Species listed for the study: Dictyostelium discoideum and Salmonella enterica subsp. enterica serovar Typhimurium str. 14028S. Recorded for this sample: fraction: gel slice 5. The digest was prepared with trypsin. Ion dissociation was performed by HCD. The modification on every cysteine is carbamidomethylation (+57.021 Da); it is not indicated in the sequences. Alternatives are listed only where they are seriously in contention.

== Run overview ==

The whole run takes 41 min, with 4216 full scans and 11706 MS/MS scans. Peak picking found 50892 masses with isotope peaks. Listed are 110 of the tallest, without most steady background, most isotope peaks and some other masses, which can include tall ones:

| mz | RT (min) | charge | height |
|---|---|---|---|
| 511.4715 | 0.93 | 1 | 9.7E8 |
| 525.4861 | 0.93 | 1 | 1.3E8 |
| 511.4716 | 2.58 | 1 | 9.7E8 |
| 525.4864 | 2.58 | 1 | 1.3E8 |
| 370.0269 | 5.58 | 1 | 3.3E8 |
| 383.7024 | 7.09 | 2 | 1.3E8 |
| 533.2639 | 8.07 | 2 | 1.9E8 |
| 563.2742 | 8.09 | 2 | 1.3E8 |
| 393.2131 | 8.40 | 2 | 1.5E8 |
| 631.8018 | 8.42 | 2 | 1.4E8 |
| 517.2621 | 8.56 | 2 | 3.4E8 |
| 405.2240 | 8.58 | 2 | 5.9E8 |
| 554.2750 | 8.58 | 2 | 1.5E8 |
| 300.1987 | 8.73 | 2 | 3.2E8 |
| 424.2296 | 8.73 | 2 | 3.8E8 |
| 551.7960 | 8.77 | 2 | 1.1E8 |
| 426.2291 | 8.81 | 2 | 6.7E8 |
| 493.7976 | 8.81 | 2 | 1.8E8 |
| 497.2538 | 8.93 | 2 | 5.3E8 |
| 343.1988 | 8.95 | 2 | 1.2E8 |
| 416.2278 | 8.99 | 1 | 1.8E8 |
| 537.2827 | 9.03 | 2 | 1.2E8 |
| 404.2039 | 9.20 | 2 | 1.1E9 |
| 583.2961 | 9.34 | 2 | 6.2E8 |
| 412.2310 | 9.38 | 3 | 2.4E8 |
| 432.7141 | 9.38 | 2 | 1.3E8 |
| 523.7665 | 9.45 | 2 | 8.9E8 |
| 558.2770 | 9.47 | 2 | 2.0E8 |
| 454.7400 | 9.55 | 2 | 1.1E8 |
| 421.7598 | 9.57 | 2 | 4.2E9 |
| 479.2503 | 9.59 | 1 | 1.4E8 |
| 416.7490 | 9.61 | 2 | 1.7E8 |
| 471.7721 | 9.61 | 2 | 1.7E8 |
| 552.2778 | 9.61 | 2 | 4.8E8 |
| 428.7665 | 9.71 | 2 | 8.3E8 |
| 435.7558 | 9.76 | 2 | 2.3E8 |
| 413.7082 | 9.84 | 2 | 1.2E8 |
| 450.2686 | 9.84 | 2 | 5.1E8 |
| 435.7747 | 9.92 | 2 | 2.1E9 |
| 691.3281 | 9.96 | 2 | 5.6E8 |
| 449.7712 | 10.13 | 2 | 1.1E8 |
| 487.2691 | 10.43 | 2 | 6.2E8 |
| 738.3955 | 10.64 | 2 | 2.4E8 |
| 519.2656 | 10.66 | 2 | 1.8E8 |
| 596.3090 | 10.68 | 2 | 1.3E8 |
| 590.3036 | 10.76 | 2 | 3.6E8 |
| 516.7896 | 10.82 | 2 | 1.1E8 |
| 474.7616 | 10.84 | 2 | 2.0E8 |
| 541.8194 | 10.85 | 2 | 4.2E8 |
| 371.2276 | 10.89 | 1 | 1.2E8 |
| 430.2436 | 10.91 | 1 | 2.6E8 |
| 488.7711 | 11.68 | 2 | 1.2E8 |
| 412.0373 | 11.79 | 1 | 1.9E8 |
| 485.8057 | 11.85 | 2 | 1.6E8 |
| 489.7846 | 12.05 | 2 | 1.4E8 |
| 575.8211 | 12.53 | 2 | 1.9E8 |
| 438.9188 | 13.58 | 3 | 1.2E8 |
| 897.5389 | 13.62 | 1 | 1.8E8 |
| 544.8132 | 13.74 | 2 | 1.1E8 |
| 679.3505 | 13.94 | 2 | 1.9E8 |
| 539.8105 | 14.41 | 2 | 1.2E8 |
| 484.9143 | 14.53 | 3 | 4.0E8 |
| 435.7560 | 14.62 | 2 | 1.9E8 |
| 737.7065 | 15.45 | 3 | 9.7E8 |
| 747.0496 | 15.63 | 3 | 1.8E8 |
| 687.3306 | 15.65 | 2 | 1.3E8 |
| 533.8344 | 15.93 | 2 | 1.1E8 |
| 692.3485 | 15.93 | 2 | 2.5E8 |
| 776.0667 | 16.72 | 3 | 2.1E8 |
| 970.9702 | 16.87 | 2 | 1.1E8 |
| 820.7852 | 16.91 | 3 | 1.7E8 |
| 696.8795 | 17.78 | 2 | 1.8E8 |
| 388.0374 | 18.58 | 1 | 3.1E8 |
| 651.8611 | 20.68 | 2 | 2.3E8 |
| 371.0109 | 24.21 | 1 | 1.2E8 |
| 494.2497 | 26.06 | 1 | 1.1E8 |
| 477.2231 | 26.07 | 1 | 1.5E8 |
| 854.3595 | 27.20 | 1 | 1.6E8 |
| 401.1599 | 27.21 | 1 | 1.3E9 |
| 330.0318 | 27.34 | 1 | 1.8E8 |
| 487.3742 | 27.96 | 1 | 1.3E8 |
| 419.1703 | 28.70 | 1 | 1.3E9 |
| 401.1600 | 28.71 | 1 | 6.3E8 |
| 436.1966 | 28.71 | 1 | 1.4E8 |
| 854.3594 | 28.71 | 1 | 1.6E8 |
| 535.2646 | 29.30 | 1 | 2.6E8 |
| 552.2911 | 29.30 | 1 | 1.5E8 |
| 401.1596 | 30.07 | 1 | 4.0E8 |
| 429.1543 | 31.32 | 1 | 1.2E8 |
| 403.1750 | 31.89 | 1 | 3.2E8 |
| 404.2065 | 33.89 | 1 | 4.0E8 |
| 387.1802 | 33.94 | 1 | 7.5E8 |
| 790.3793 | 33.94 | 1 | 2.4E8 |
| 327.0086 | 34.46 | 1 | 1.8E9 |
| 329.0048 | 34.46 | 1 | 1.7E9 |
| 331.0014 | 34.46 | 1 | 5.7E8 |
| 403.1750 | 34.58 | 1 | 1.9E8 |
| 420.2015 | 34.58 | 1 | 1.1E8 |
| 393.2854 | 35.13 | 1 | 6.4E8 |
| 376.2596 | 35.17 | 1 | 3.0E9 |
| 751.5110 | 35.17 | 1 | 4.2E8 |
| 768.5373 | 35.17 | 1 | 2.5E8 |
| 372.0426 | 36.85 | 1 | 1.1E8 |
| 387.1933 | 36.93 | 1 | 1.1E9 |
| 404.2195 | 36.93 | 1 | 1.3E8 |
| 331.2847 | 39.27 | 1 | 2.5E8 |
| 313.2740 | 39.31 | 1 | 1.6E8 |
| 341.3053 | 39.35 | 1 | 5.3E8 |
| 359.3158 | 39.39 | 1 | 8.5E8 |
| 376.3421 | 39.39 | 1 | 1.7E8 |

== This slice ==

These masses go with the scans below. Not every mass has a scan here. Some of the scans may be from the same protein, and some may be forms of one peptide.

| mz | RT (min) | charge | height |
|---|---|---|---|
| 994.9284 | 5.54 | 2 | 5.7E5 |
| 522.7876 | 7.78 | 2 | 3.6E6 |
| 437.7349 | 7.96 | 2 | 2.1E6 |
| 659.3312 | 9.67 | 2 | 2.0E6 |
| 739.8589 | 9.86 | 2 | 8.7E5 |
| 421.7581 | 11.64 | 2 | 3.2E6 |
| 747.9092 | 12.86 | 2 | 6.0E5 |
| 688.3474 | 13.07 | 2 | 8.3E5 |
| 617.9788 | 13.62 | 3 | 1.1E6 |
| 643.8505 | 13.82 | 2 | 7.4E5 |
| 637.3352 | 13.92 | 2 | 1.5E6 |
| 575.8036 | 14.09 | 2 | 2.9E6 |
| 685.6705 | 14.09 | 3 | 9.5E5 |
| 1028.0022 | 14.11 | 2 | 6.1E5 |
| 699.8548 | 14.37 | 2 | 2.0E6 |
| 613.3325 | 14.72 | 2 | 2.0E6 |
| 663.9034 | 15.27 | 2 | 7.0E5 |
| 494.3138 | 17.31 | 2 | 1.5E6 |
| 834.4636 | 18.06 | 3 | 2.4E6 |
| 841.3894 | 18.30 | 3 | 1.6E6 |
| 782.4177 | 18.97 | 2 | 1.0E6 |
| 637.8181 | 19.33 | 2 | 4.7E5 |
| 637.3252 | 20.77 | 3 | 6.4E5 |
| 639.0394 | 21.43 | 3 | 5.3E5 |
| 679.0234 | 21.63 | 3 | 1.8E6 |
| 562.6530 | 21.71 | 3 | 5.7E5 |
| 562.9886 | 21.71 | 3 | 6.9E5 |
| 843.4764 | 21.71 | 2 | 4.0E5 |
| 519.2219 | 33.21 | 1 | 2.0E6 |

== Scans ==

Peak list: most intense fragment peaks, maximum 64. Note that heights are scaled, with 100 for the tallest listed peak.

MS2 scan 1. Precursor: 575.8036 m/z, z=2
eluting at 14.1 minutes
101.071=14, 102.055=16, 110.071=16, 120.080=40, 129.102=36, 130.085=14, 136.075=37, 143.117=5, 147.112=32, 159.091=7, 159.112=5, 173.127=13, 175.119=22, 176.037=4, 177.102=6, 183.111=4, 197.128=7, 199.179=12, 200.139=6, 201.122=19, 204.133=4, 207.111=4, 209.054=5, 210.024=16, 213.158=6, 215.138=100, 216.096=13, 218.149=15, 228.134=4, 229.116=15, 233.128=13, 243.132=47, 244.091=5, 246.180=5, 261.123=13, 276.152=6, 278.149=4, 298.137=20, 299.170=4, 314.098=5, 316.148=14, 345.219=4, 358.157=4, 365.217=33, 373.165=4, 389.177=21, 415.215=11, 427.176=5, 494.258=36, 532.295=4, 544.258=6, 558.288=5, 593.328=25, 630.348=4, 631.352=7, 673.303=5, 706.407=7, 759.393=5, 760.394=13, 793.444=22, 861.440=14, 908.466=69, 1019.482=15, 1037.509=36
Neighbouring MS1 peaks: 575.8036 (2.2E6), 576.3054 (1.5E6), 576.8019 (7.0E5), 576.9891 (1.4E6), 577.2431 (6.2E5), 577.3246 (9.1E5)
Best hit: IEDSLVEFAK
How sure: 99%
Lower-ranked matches: none
Fragment matches:
102.055	immonium E
120.080	immonium F
129.102	y1-H2O
130.085	y1-NH3
147.112	y1
200.139	y2-H2O
201.122	y2-NH3
213.158	LV internal
215.138	a2
218.149	y2
229.116	VE internal
243.132	b2
298.137	DSL-H2O internal
316.148	DSL internal
358.157	b3
365.217	y3
415.215	DSLV internal
427.176	b4-H2O
494.258	y4
593.328	y5
706.407	y6
793.444	y7
908.466	y8
1037.509	y9

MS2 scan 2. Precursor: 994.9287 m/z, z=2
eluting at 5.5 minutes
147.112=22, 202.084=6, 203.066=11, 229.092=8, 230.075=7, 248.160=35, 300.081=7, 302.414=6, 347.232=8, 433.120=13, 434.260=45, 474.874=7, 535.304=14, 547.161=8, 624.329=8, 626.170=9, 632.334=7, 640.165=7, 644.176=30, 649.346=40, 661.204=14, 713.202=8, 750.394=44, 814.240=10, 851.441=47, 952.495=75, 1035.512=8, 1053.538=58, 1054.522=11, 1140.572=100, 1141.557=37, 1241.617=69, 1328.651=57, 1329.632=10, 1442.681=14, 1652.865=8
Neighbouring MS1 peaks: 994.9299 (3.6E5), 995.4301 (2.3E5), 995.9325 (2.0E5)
Best hit: SDDDNNSTSTTTTNTSVTK
How sure: 99%
Lower-ranked matches: none
Fragment matches:
147.112	y1
203.066	b2
229.092	NN internal
230.075	DN internal
248.160	y2
300.081	b3-H2O
347.232	y3
433.120	b4
434.260	y4
535.304	y5
547.161	b5
644.176	b6-NH3
649.346	y6
661.204	b6
750.394	y7
851.441	y8
952.495	y9
1053.538	y10
1140.572	y11
1241.617	y12
1328.651	y13
1442.681	y14

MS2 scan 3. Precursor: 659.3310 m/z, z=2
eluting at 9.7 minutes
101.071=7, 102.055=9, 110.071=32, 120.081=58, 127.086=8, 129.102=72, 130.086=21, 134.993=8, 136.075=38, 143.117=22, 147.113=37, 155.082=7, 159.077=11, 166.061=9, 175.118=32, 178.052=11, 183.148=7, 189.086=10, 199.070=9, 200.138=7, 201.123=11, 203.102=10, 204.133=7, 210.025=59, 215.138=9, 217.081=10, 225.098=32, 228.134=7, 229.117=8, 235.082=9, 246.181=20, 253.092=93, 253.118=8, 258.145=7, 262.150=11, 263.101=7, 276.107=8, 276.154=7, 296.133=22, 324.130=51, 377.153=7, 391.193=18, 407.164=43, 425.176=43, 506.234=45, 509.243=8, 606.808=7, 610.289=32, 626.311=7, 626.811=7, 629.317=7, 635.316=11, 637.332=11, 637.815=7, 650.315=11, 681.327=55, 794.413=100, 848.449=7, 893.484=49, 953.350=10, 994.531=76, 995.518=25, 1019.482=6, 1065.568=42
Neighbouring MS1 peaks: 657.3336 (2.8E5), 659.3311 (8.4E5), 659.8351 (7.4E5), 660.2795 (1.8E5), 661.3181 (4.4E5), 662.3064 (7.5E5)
Best hit: (fo)-SHATVIATGGYGR
How sure: 85%
Lower-ranked matches: something else [15%]
Fragment matches:
110.071	immonium H
136.075	immonium Y
159.077	TG internal
175.118	y1
201.123	TV internal
225.098	a2
235.082	b2-H2O
253.092	b2
296.133	a3
324.130	b3
407.164	b4-H2O
425.176	b4
506.234	b5-H2O
509.243	y5
610.289	y6
637.332	b6
681.327	y7
794.413	y8
893.484	y9
994.531	y10
1065.568	y11

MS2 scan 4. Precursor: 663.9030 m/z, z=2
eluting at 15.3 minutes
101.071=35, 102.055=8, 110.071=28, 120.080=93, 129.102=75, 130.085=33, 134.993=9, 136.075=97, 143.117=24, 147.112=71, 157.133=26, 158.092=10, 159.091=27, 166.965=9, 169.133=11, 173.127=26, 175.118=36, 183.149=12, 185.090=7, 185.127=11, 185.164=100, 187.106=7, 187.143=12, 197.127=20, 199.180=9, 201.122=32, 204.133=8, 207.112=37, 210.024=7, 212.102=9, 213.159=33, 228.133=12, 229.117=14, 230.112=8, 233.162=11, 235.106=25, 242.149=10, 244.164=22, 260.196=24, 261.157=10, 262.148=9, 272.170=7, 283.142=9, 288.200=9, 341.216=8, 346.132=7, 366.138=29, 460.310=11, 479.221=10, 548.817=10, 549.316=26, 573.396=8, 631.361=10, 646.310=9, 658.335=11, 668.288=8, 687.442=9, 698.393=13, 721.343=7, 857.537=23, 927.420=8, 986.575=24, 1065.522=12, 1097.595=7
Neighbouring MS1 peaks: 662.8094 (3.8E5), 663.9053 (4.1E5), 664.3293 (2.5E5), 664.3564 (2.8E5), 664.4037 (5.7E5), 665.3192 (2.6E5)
Best hit: VIQEGLNITVLK
How sure: 99%
Lower-ranked matches: none
Fragment matches:
101.071	immonium Q
102.055	immonium E
129.102	y1-H2O
130.085	y1-NH3
147.112	y1
185.164	a2
213.159	b2
260.196	y2
341.216	b3
460.310	y4
548.817	y10-H2O 2+
549.316	y10-NH3 2+
573.396	y5
687.442	y6
857.537	y8
986.575	y9

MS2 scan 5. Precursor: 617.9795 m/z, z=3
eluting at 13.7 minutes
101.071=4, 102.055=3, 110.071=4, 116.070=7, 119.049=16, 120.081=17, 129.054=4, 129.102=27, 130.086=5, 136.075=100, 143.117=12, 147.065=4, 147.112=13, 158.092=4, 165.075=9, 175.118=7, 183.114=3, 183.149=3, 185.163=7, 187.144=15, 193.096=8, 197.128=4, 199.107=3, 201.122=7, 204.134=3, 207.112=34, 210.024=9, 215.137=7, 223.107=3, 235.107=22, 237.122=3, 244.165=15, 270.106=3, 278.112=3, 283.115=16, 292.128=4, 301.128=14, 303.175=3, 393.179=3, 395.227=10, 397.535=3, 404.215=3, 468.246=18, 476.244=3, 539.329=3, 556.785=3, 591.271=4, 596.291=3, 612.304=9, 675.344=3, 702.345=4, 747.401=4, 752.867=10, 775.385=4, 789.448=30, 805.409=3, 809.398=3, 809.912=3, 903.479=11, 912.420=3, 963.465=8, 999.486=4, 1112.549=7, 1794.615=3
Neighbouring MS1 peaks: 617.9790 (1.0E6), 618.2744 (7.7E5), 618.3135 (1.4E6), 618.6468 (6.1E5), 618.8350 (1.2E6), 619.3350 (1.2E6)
Best hit: YAITYQLSHAIDNTNK
How sure: 99%
Lower-ranked matches: none
Fragment matches:
101.071	immonium Q
110.071	immonium H
129.102	y1-H2O
130.086	y1-NH3
136.075	immonium Y
147.112	y1
207.112	a2
235.107	b2
476.244	y4
556.785	y10 2+
591.271	y5
612.304	b5
702.345	y12 2+
752.867	y13 2+
775.385	y7
999.486	y9

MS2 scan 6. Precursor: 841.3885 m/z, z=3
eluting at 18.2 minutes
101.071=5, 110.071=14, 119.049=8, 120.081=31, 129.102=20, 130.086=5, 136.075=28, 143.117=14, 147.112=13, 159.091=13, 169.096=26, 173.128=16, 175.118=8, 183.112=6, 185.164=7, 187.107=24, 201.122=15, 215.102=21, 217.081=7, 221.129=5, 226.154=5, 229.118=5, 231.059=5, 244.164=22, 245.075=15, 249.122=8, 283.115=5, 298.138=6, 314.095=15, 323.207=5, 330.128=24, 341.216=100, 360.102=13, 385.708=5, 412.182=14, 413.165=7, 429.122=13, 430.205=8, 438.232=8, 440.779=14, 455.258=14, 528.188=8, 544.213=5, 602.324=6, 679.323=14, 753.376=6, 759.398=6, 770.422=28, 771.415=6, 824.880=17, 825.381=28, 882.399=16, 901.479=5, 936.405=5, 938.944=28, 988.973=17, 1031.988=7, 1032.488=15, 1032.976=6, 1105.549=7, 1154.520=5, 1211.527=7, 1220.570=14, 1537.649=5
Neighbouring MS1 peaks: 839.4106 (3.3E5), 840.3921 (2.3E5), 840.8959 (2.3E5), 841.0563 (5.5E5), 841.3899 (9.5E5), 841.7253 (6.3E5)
Best hit: VDDESVLDGSFHDSFTPAFNPPK at M+1
How sure: 99%
Lower-ranked matches: none
Fragment matches:
110.071	immonium H
120.081	immonium F
129.102	y1-H2O
130.086	y1-NH3
147.112	y1
169.096	PA internal
187.107	a2
201.122	LD-CO internal
215.102	b2
217.081	ES internal
221.129	FT-CO internal
226.154	y2-H2O
229.118	LD internal
231.059	DD internal
244.164	y2
245.075	DE internal
249.122	FT internal
323.207	y3-H2O
330.128	b3
341.216	y3
360.102	DDE internal
385.708	y7 2+
430.205	PAFN internal
438.232	y4-NH3
455.258	y4
528.188	b5-H2O
602.324	y5
679.323	y12 2+
753.376	y7-NH3
770.422	y7
824.880	y15 2+
825.381	y15 2+ isotope
882.399	y16 2+
938.944	y17 2+
1031.988	y19 2+
1032.488	y19 2+ isotope
1105.549	y10
1211.527	y22 2+
1220.570	y11

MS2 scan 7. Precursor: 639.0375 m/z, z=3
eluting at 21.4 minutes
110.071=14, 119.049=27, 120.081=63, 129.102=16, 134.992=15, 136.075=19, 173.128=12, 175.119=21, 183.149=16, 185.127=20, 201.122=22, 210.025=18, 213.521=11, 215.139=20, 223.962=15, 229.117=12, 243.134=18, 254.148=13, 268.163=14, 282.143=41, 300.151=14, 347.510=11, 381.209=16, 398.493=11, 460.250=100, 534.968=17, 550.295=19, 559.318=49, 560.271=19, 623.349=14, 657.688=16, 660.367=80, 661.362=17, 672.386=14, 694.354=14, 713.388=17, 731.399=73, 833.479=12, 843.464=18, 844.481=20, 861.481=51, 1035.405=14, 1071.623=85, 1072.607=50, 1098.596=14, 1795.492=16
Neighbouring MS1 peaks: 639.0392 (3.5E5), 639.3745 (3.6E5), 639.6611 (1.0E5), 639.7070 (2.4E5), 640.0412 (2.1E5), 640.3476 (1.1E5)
Best hit: DIAIHPTLPLLATVGLDR
How sure: 99%
Lower-ranked matches: none
Fragment matches:
110.071	immonium H
175.119	y1
185.127	IA internal
201.122	a2
215.139	TL internal
229.117	b2
282.143	b3-H2O
300.151	b3
460.250	y4
550.295	b5
559.318	y5
660.367	y6
713.388	y7-H2O
731.399	y7
833.479	a8
843.464	b8-H2O
844.481	y8
861.481	b8
1071.623	b10

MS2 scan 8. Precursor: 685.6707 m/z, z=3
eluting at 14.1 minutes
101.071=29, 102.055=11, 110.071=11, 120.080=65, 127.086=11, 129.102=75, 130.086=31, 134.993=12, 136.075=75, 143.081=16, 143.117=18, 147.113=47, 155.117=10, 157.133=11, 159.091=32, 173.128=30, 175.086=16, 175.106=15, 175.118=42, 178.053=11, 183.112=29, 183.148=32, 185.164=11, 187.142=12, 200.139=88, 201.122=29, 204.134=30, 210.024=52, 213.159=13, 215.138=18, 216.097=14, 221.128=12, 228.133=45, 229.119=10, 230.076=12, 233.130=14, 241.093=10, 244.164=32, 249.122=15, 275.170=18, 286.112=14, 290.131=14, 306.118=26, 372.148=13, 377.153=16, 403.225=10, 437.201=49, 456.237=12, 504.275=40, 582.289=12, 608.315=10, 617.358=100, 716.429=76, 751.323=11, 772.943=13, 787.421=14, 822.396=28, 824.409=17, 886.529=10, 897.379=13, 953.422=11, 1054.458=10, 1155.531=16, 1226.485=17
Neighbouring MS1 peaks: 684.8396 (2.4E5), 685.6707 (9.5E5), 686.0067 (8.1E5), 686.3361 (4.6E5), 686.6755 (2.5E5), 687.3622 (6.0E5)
Best hit: AANDPIDENDNGLVLTQAGK
How sure: 99%
Lower-ranked matches: none
Fragment matches:
101.071	immonium Q
102.055	immonium E
129.102	y1-H2O
130.086	y1-NH3
143.081	b2
147.113	y1
204.134	y2
275.170	y3
372.148	b4
403.225	y4
504.275	y5
582.289	b6
617.358	y6
716.429	y7
886.529	y9
1226.485	b12

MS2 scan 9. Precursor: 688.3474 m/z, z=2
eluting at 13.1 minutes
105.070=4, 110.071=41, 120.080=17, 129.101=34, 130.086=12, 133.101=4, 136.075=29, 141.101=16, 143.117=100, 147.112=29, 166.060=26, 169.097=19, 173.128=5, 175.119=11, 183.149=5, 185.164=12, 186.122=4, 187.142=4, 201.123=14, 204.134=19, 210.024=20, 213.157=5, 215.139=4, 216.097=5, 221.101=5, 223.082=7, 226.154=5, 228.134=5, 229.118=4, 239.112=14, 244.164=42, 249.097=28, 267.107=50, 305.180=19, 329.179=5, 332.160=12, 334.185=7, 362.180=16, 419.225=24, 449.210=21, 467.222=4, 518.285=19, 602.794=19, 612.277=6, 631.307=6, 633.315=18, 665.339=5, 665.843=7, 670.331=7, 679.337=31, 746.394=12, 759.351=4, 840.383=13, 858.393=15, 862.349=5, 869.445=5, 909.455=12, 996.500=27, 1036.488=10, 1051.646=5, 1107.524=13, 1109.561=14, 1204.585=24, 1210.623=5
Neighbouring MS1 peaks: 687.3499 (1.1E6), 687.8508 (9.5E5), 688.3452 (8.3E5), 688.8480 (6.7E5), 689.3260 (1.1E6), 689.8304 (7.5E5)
Best hit: (fo)-HTLSYLDVNTGK
How sure: 90%
Lower-ranked matches: none
Fragment matches:
110.071	immonium H
129.101	y1-H2O
130.086	y1-NH3
136.075	immonium Y
147.112	y1
166.060	b1
173.128	LS-CO internal
186.122	y2-H2O
187.142	TL-CO internal
201.123	LS internal
204.134	y2
215.139	TL internal
216.097	NT internal
229.118	LD internal
239.112	a2
249.097	b2-H2O
267.107	b2
305.180	y3
362.180	b3-H2O
419.225	y4
449.210	b4-H2O
467.222	b4
518.285	y5
612.277	b5-H2O
633.315	y6
679.337	prec-H2O 2+
746.394	y7
840.383	b7-H2O
858.393	b7
909.455	y8
996.500	y9
1109.561	y10
1210.623	y11

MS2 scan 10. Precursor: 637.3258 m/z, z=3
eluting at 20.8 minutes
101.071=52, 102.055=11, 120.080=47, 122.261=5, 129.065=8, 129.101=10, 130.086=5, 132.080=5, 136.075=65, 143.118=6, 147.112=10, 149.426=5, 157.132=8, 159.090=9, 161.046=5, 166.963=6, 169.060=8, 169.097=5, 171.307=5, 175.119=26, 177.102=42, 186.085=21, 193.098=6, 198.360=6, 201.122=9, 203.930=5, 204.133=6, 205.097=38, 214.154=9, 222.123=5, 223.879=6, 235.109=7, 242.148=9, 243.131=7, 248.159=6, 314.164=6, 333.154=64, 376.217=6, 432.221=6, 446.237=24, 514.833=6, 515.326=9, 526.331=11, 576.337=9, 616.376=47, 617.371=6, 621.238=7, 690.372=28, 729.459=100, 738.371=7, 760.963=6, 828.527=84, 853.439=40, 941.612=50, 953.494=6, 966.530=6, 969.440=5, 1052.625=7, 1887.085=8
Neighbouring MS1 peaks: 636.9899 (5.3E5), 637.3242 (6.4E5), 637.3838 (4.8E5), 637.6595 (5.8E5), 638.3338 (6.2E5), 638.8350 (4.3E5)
Best hit: GQEVSELEAIYNSLQTK at M+1
How sure: 99%
Lower-ranked matches: none
Fragment matches:
101.071	immonium Q
102.055	immonium E
129.101	y1-H2O
130.086	y1-NH3
136.075	immonium Y
147.112	y1
169.060	b2-NH3
186.085	b2
248.159	y2
376.217	y3
576.337	y5
690.372	y6
853.439	y7
966.530	y8

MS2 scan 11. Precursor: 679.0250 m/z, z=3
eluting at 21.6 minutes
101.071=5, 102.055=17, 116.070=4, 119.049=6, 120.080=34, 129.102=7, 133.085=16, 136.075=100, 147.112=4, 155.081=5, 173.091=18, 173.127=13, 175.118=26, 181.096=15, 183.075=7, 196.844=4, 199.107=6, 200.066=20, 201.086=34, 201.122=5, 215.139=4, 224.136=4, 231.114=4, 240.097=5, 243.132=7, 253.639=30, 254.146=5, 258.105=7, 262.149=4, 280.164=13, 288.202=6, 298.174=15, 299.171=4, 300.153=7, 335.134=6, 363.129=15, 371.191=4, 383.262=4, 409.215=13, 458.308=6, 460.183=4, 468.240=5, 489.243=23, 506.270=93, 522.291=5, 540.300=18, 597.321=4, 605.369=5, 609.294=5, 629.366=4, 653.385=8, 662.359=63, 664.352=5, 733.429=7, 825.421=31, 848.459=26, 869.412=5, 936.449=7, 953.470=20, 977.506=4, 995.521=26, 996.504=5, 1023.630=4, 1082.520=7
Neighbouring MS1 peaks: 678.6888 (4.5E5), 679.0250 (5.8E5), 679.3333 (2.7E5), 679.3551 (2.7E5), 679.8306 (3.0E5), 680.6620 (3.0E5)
Best hit: EAVPTVLELEQYGVPFSR at M+1
How sure: 99%
Lower-ranked matches: none
Fragment matches:
101.071	immonium Q
102.055	a1
120.080	immonium F
136.075	immonium Y
173.091	a2
173.127	TV-CO internal
175.118	y1
181.096	PT-H2O internal
183.075	b2-H2O
199.107	PT internal
201.086	b2
201.122	TV internal
215.139	LE-CO internal
240.097	EQ-H2O internal
243.132	LE internal
253.639	y4 2+
254.146	GVP internal
258.105	EQ internal
262.149	y2
280.164	VPT-H2O internal
298.174	VPT internal
300.153	b3
371.191	LEQ internal
409.215	y3
468.240	y8-H2O 2+
489.243	y4-NH3
506.270	y4
540.300	PTVLE internal
597.321	b6
653.385	PTVLEL internal
662.359	y6
825.421	y7
936.449	y8-NH3
953.470	y8
1082.520	y9

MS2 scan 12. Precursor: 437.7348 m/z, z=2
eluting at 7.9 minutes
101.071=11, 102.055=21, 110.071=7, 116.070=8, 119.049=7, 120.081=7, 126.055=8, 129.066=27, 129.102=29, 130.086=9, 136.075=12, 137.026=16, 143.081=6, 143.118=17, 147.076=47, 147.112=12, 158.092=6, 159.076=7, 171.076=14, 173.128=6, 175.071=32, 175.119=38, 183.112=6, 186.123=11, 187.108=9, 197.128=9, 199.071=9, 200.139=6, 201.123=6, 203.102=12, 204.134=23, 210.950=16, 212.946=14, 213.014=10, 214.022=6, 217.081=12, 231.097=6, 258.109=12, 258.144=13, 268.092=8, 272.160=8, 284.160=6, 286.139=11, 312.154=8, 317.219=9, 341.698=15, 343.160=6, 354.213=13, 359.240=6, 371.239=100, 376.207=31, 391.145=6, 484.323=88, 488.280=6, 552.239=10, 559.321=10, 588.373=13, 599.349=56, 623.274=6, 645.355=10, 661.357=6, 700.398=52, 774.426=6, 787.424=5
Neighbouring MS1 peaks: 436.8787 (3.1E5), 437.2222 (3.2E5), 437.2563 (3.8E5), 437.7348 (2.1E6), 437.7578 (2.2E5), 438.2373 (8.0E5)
Best hit: SSTDLPVR
How sure: 99%
Lower-ranked matches: none
Fragment matches:
147.076	a2
158.092	y1-NH3
175.071	b2
175.119	y1
197.128	PV internal
199.071	TD-H2O internal
217.081	TD internal
258.109	b3-H2O
341.698	y6-H2O 2+
354.213	y3-NH3
371.239	y3
391.145	b4
484.323	y4
599.349	y5
700.398	y6
787.424	y7

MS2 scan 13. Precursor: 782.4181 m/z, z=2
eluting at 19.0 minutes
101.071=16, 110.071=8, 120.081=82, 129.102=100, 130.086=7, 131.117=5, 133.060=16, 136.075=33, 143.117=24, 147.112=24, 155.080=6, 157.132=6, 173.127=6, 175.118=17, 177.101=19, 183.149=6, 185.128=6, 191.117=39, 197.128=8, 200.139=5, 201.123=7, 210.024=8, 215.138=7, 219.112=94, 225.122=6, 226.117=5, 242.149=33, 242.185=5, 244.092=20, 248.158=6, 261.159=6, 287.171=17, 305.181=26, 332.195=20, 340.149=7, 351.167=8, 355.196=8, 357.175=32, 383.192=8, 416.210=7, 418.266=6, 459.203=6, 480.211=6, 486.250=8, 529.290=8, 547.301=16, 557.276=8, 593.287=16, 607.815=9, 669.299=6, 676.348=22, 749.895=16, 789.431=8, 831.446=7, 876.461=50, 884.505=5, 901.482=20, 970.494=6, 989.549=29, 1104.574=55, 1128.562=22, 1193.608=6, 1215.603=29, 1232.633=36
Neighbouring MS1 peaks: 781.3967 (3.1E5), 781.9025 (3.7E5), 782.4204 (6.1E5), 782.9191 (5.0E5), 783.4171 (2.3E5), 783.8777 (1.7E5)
Best hit: FAIQDISIEELSAK
How sure: 99%
Lower-ranked matches: none
Fragment matches:
101.071	immonium Q
120.081	immonium F
129.102	y1-H2O
130.086	y1-NH3
147.112	y1
157.132	AI-CO internal
185.128	AI internal
191.117	a2
200.139	y2-H2O
201.123	y2-NH3
219.112	b2
242.149	IQ internal
244.092	QD internal
287.171	y3-H2O
305.181	y3
332.195	b3
357.175	IQD internal
418.266	y4
459.203	SIEE internal
529.290	y5-H2O
547.301	y5
607.815	y11-H2O 2+
676.348	y6
789.431	y7
876.461	y8
989.549	y9
1104.574	y10
1128.562	b10-H2O
1215.603	y11-NH3
1232.633	y11

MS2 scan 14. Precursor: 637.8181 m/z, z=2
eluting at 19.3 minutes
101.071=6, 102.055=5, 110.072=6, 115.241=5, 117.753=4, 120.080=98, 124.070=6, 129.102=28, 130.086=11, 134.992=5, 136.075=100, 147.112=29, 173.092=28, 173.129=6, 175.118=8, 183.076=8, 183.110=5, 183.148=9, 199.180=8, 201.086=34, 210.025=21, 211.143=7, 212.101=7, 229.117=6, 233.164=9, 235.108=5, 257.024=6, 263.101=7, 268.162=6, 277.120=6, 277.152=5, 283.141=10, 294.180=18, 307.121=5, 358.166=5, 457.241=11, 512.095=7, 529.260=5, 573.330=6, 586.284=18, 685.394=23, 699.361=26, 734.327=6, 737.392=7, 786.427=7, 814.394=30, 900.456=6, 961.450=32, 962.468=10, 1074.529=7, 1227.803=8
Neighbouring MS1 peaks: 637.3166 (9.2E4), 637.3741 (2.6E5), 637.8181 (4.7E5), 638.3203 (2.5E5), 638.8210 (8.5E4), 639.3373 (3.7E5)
Best hit: EAIFDIEYFK
How sure: 99%
Lower-ranked matches: none
Fragment matches:
102.055	a1
120.080	immonium F
129.102	y1-H2O
130.086	y1-NH3
136.075	immonium Y
147.112	y1
173.092	a2
183.076	b2-H2O
201.086	b2
229.117	DI internal
235.108	FD-CO internal
263.101	FD internal
277.152	y2-NH3
294.180	y2
457.241	y3
529.260	y8-NH3 2+
586.284	y4
699.361	y5
814.394	y6
961.450	y7
1074.529	y8

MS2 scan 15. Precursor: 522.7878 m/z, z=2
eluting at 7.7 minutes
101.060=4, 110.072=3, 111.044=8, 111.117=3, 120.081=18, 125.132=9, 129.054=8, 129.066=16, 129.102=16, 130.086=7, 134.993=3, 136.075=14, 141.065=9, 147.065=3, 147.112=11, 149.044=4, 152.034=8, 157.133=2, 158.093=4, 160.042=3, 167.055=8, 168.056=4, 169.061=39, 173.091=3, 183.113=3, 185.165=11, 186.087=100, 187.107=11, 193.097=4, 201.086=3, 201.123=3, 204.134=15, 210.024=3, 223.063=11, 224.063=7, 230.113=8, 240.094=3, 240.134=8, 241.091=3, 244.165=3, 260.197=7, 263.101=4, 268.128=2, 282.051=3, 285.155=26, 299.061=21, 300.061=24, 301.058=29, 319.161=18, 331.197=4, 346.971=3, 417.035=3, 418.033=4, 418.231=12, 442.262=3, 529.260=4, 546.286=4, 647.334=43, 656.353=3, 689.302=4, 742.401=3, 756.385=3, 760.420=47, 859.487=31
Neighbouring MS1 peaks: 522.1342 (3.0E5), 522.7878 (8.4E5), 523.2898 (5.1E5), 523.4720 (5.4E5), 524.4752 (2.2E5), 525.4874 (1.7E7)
Best hit: GQVITQVDGK
How sure: 99%
Lower-ranked matches: none
Fragment matches:
129.102	y1-H2O
130.086	y1-NH3
147.112	y1
158.093	a2
169.061	b2-NH3
186.087	b2
187.107	y2-NH3
204.134	y2
230.113	TQ internal
268.128	b3-NH3
285.155	b3
319.161	y3
418.231	y4
442.262	QVIT internal
529.260	y5-NH3
546.286	y5
647.334	y6
742.401	y7-H2O
760.420	y7
859.487	y8

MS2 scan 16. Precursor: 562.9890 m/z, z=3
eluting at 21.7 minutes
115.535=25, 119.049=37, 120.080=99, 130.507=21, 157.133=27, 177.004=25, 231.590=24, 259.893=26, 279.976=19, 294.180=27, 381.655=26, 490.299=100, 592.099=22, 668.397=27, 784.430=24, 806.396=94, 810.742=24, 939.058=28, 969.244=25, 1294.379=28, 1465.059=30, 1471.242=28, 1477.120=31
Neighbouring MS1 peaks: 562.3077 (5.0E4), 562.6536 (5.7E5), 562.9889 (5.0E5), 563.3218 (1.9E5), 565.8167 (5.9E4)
Best hit: LAQLLEVISNDPVFK at M+1
How sure: 90%
Lower-ranked matches: none
Fragment matches:
120.080	immonium F
157.133	a2
294.180	y2
490.299	y4
668.397	b6
806.396	y7

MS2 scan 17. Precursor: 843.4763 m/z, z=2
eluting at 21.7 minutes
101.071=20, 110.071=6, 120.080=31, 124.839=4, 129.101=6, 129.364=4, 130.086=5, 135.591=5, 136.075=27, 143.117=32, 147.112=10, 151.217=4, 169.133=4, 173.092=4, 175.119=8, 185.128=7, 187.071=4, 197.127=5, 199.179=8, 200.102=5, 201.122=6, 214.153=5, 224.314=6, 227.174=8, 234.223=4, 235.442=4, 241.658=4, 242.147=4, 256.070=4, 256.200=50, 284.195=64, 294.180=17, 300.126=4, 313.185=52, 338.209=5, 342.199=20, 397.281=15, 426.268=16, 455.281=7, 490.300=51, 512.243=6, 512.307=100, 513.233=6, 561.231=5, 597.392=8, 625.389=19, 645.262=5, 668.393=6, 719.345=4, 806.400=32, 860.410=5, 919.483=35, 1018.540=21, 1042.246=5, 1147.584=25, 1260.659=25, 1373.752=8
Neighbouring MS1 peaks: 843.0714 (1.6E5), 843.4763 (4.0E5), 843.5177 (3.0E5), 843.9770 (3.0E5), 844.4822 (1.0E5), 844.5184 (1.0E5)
Best hit: LAQLLEVISNDPVFK
How sure: 99%
Lower-ranked matches: none
Fragment matches:
101.071	immonium Q
120.080	immonium F
129.101	y1-H2O
130.086	y1-NH3
147.112	y1
185.128	b2
294.180	y2
313.185	b3
342.199	LEV internal
426.268	b4
455.281	LLEV internal
490.300	y4
668.393	b6
806.400	y7
919.483	y8
1018.540	y9
1147.584	y10
1373.752	y12

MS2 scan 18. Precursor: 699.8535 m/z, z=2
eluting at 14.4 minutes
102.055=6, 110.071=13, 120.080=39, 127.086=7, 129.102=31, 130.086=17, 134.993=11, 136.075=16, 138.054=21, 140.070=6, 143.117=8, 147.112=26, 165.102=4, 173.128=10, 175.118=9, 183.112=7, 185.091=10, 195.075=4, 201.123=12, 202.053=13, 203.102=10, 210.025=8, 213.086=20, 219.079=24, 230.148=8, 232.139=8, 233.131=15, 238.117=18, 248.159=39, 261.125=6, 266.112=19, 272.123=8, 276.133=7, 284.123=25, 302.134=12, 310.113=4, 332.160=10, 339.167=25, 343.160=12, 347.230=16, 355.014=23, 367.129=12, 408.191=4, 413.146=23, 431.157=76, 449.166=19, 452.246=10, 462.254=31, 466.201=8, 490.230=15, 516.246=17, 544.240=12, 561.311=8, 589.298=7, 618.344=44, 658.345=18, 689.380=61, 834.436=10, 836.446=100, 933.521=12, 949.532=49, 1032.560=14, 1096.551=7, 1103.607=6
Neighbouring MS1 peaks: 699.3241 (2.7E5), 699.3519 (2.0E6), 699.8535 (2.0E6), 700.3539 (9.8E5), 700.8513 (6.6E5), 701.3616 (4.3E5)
Best hit: ETAM(ox)IFAGVDVTK at M+1
How sure: 99%
Lower-ranked matches: none
Fragment matches:
102.055	a1
120.080	immonium F
129.102	y1-H2O
130.086	y1-NH3
147.112	y1
173.128	VT-CO internal
183.112	VT-H2O internal
201.123	VT internal
203.102	a2
213.086	b2-H2O
219.079	AM(ox) internal
230.148	y2-H2O
233.131	M(ox)I-CO internal
248.159	y2
261.125	M(ox)I internal
272.123	GVD internal
276.133	FAG internal
284.123	b3-H2O
302.134	b3
332.160	AM(ox)I internal
343.160	AGVD internal
347.230	y3
408.191	M(ox)IF internal
431.157	b4-H2O
449.166	b4
462.254	y4
544.240	b5-H2O
618.344	y6
689.380	y7
836.446	y8
949.532	y9
1103.607	y11-CH4SO

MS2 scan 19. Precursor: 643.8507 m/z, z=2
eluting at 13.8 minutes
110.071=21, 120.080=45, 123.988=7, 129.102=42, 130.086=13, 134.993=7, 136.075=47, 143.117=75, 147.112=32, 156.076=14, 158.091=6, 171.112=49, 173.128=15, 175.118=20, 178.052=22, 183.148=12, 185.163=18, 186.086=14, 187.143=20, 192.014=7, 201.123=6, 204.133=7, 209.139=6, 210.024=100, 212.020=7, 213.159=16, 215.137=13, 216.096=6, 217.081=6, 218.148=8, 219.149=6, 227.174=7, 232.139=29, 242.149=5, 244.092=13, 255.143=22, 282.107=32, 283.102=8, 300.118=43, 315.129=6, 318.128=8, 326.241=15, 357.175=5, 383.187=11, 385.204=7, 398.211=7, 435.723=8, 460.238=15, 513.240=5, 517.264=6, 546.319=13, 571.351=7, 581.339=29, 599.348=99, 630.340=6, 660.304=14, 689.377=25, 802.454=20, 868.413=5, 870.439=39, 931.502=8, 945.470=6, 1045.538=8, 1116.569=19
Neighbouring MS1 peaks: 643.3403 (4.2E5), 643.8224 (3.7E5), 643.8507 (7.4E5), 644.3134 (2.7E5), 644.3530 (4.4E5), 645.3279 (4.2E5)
Best hit: AVANEIE(me)NTLAK
How sure: 90%
Lower-ranked matches: none
Fragment matches:
129.102	y1-H2O
130.086	y1-NH3
143.117	a2
147.112	y1
171.112	b2
201.123	y2-NH3
218.148	y2
242.149	b3
315.129	ANE internal
357.175	NEI internal
546.319	y5
689.377	y6
802.454	y7
931.502	y8
1045.538	y9
1116.569	y10

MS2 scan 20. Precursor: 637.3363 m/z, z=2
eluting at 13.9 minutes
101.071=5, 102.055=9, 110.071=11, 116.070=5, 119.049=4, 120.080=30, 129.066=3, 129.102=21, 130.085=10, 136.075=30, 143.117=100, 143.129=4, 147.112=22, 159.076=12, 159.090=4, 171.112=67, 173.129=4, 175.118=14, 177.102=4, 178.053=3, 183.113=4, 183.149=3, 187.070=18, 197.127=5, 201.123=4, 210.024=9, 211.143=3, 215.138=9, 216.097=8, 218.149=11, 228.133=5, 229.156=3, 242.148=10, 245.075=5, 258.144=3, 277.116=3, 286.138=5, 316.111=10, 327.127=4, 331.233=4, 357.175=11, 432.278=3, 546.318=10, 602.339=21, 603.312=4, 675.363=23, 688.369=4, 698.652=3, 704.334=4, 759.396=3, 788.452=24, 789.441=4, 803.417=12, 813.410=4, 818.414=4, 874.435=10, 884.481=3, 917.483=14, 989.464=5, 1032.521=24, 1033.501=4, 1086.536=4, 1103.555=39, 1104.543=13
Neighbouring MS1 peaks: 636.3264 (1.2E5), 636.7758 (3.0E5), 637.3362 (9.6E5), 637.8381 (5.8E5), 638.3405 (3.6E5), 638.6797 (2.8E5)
Relative to scan 19, the neutral mass is about 13.03 Da lighter. Recurring here: scan 19's b2, b3, y1, y2 and y5. Shifted by that mass: that scan's y9 to 1032.521, y10 to 1103.555.
Best hit: AVAN(deam)EIENTLAK
How sure: 99%
Lower-ranked matches: none
Fragment matches:
102.055	immonium E
129.102	y1-H2O
130.085	y1-NH3
143.117	a2
147.112	y1
159.076	AN(deam)-CO internal
171.112	b2
187.070	AN(deam) internal
197.127	TL-H2O internal
201.123	y2-NH3
215.138	TL internal
216.097	NT internal
218.149	y2
242.148	b3
245.075	N(deam)E internal
286.138	VAN(deam) internal
316.111	AN(deam)E internal
331.233	y3
357.175	b4
432.278	y4
546.318	y5
675.363	y6
788.452	y7
917.483	y8
1032.521	y9
1086.536	y10-NH3
1103.555	y10

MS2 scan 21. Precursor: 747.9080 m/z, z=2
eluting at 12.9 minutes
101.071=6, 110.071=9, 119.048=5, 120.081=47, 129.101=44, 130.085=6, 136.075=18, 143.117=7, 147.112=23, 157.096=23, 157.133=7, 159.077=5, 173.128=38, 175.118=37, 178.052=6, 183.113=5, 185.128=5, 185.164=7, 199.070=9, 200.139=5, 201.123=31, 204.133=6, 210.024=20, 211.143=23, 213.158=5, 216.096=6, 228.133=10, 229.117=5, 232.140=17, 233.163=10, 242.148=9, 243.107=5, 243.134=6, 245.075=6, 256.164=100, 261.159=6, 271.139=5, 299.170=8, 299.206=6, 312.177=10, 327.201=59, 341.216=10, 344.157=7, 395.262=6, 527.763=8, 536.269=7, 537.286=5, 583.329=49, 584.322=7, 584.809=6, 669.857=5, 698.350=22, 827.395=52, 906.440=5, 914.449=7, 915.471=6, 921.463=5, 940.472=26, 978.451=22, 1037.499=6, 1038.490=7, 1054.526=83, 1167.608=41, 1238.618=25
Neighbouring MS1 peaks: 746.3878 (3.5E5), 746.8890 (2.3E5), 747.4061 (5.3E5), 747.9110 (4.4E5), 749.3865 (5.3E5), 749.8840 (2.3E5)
Best hit: GVVAINLEDGTIHR at M+1
How sure: 99%
Lower-ranked matches: none
Fragment matches:
110.071	immonium H
129.101	a2
157.096	b2
157.133	AI-CO internal
159.077	GT internal
175.118	y1
185.128	AI internal
200.139	IN-CO internal
228.133	IN internal
243.134	LE internal
245.075	ED internal
256.164	b3
299.170	AIN internal
299.206	a4
312.177	y2
327.201	b4
341.216	INL internal
527.763	y9 2+
583.329	y5
698.350	y6
827.395	y7
940.472	y8
1037.499	y9-NH3
1054.526	y9
1167.608	y10

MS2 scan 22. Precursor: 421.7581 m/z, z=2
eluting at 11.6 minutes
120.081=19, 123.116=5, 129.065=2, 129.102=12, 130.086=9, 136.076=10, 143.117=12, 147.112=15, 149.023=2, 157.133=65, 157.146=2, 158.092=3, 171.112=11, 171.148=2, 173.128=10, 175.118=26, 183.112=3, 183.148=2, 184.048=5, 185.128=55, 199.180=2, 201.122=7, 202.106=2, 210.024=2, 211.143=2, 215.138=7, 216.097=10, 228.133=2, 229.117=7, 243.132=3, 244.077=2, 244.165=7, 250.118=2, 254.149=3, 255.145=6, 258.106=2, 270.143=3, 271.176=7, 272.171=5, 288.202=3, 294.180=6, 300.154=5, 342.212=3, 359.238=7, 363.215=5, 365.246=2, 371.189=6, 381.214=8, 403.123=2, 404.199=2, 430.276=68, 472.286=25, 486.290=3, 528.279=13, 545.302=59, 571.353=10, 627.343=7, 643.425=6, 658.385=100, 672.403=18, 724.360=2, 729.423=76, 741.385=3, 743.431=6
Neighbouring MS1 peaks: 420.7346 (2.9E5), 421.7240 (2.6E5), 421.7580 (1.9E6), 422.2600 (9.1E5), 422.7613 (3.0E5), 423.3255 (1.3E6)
Best hit: IALDAALR
How sure: 99%
Lower-ranked matches: none
Fragment matches:
157.133	a2
158.092	y1-NH3
175.118	y1
185.128	b2
201.122	LD-CO internal
229.117	LD internal
258.106	DAA internal
271.176	y2-NH3
288.202	y2
300.154	ALD internal
342.212	y3-NH3
359.238	y3
371.189	ALDA internal
430.276	y4
528.279	y5-NH3
545.302	y5
658.385	y6
729.423	y7

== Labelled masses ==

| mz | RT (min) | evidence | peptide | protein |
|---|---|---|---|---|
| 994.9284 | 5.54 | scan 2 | SDDDNNSTSTTTTNTSVTK | cnxA |
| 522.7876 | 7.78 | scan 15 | GQVITQVDGK | sdhA |
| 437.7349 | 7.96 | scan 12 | SSTDLPVR | DDB_G0291301 |
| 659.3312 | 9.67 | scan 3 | (fo)-SHATVIATGGYGR | sdhA |
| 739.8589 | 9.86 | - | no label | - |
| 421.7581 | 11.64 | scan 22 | IALDAALR | DDB_G0291301 |
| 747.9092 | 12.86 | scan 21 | GVVAINLEDGTIHR at M+1 | sdhA |
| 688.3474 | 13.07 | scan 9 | (fo)-HTLSYLDVNTGK | sdhA |
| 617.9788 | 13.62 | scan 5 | YAITYQLSHAIDNTNK | cnxA |
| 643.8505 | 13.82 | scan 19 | AVANEIE(me)NTLAK | sdhA |
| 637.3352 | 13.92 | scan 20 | AVAN(deam)EIENTLAK | sdhA |
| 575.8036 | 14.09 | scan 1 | IEDSLVEFAK | abpA |
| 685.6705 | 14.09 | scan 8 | AANDPIDENDNGLVLTQAGK | cnxA |
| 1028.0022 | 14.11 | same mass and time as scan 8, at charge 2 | AANDPIDENDNGLVLTQAGK | cnxA |
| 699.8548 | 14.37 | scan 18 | ETAM(ox)IFAGVDVTK at M+1 | sdhA |
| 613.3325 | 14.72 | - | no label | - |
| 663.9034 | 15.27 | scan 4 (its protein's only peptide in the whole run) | VIQEGLNITVLK | ap2a1-1 (rests on one peptide) |
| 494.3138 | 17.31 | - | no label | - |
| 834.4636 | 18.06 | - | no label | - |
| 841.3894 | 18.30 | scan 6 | VDDESVLDGSFHDSFTPAFNPPK at M+1 | cnxA |
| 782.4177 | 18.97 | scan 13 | FAIQDISIEELSAK | abpA |
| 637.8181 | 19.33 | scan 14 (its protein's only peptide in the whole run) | EAIFDIEYFK | sir2A (rests on one peptide) |
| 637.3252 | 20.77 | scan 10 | GQEVSELEAIYNSLQTK at M+1 | abpA |
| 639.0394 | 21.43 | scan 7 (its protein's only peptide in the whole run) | DIAIHPTLPLLATVGLDR | DDB_G0290555 (rests on one peptide) |
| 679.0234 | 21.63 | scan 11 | EAVPTVLELEQYGVPFSR at M+1 | sdhA |
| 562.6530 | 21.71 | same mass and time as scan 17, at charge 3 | LAQLLEVISNDPVFK | abpA |
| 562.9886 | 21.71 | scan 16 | LAQLLEVISNDPVFK at M+1 | abpA |
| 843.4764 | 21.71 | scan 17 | LAQLLEVISNDPVFK | abpA |
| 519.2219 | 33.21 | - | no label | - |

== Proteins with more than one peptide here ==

- Scans 1, 10, 13, 16 and 17: 4 peptides of Alpha-actinin A (abpA, P05095). These scans cover residues 56-70, 126-139, 320-336 and 500-509 of its 861 residues.
- Scans 2, 5, 6 and 8: 4 peptides of Calnexin (cnxA, Q55BA8). These scans cover residues 58-77, 79-94, 198-220 and 479-497 of its 536 residues.
- Scans 3, 9, 11, 15, 18, 19, 20 and 21: 7 peptides of Succinate dehydrogenase [ubiquinone] flavoprotein subunit, mitochondrial (sdhA, Q9U3X4). These scans cover residues 123-140, 211-224, 227-239, 363-375, 397-406, 444-455 and 587-598 of its 626 residues.
- Scans 12 and 22: 2 peptides of Putative bifunctional amine oxidase DDB_G0291301 (DDB_G0291301, Q54EW2). These scans cover residues 298-305 and 857-864 of its 1080 residues.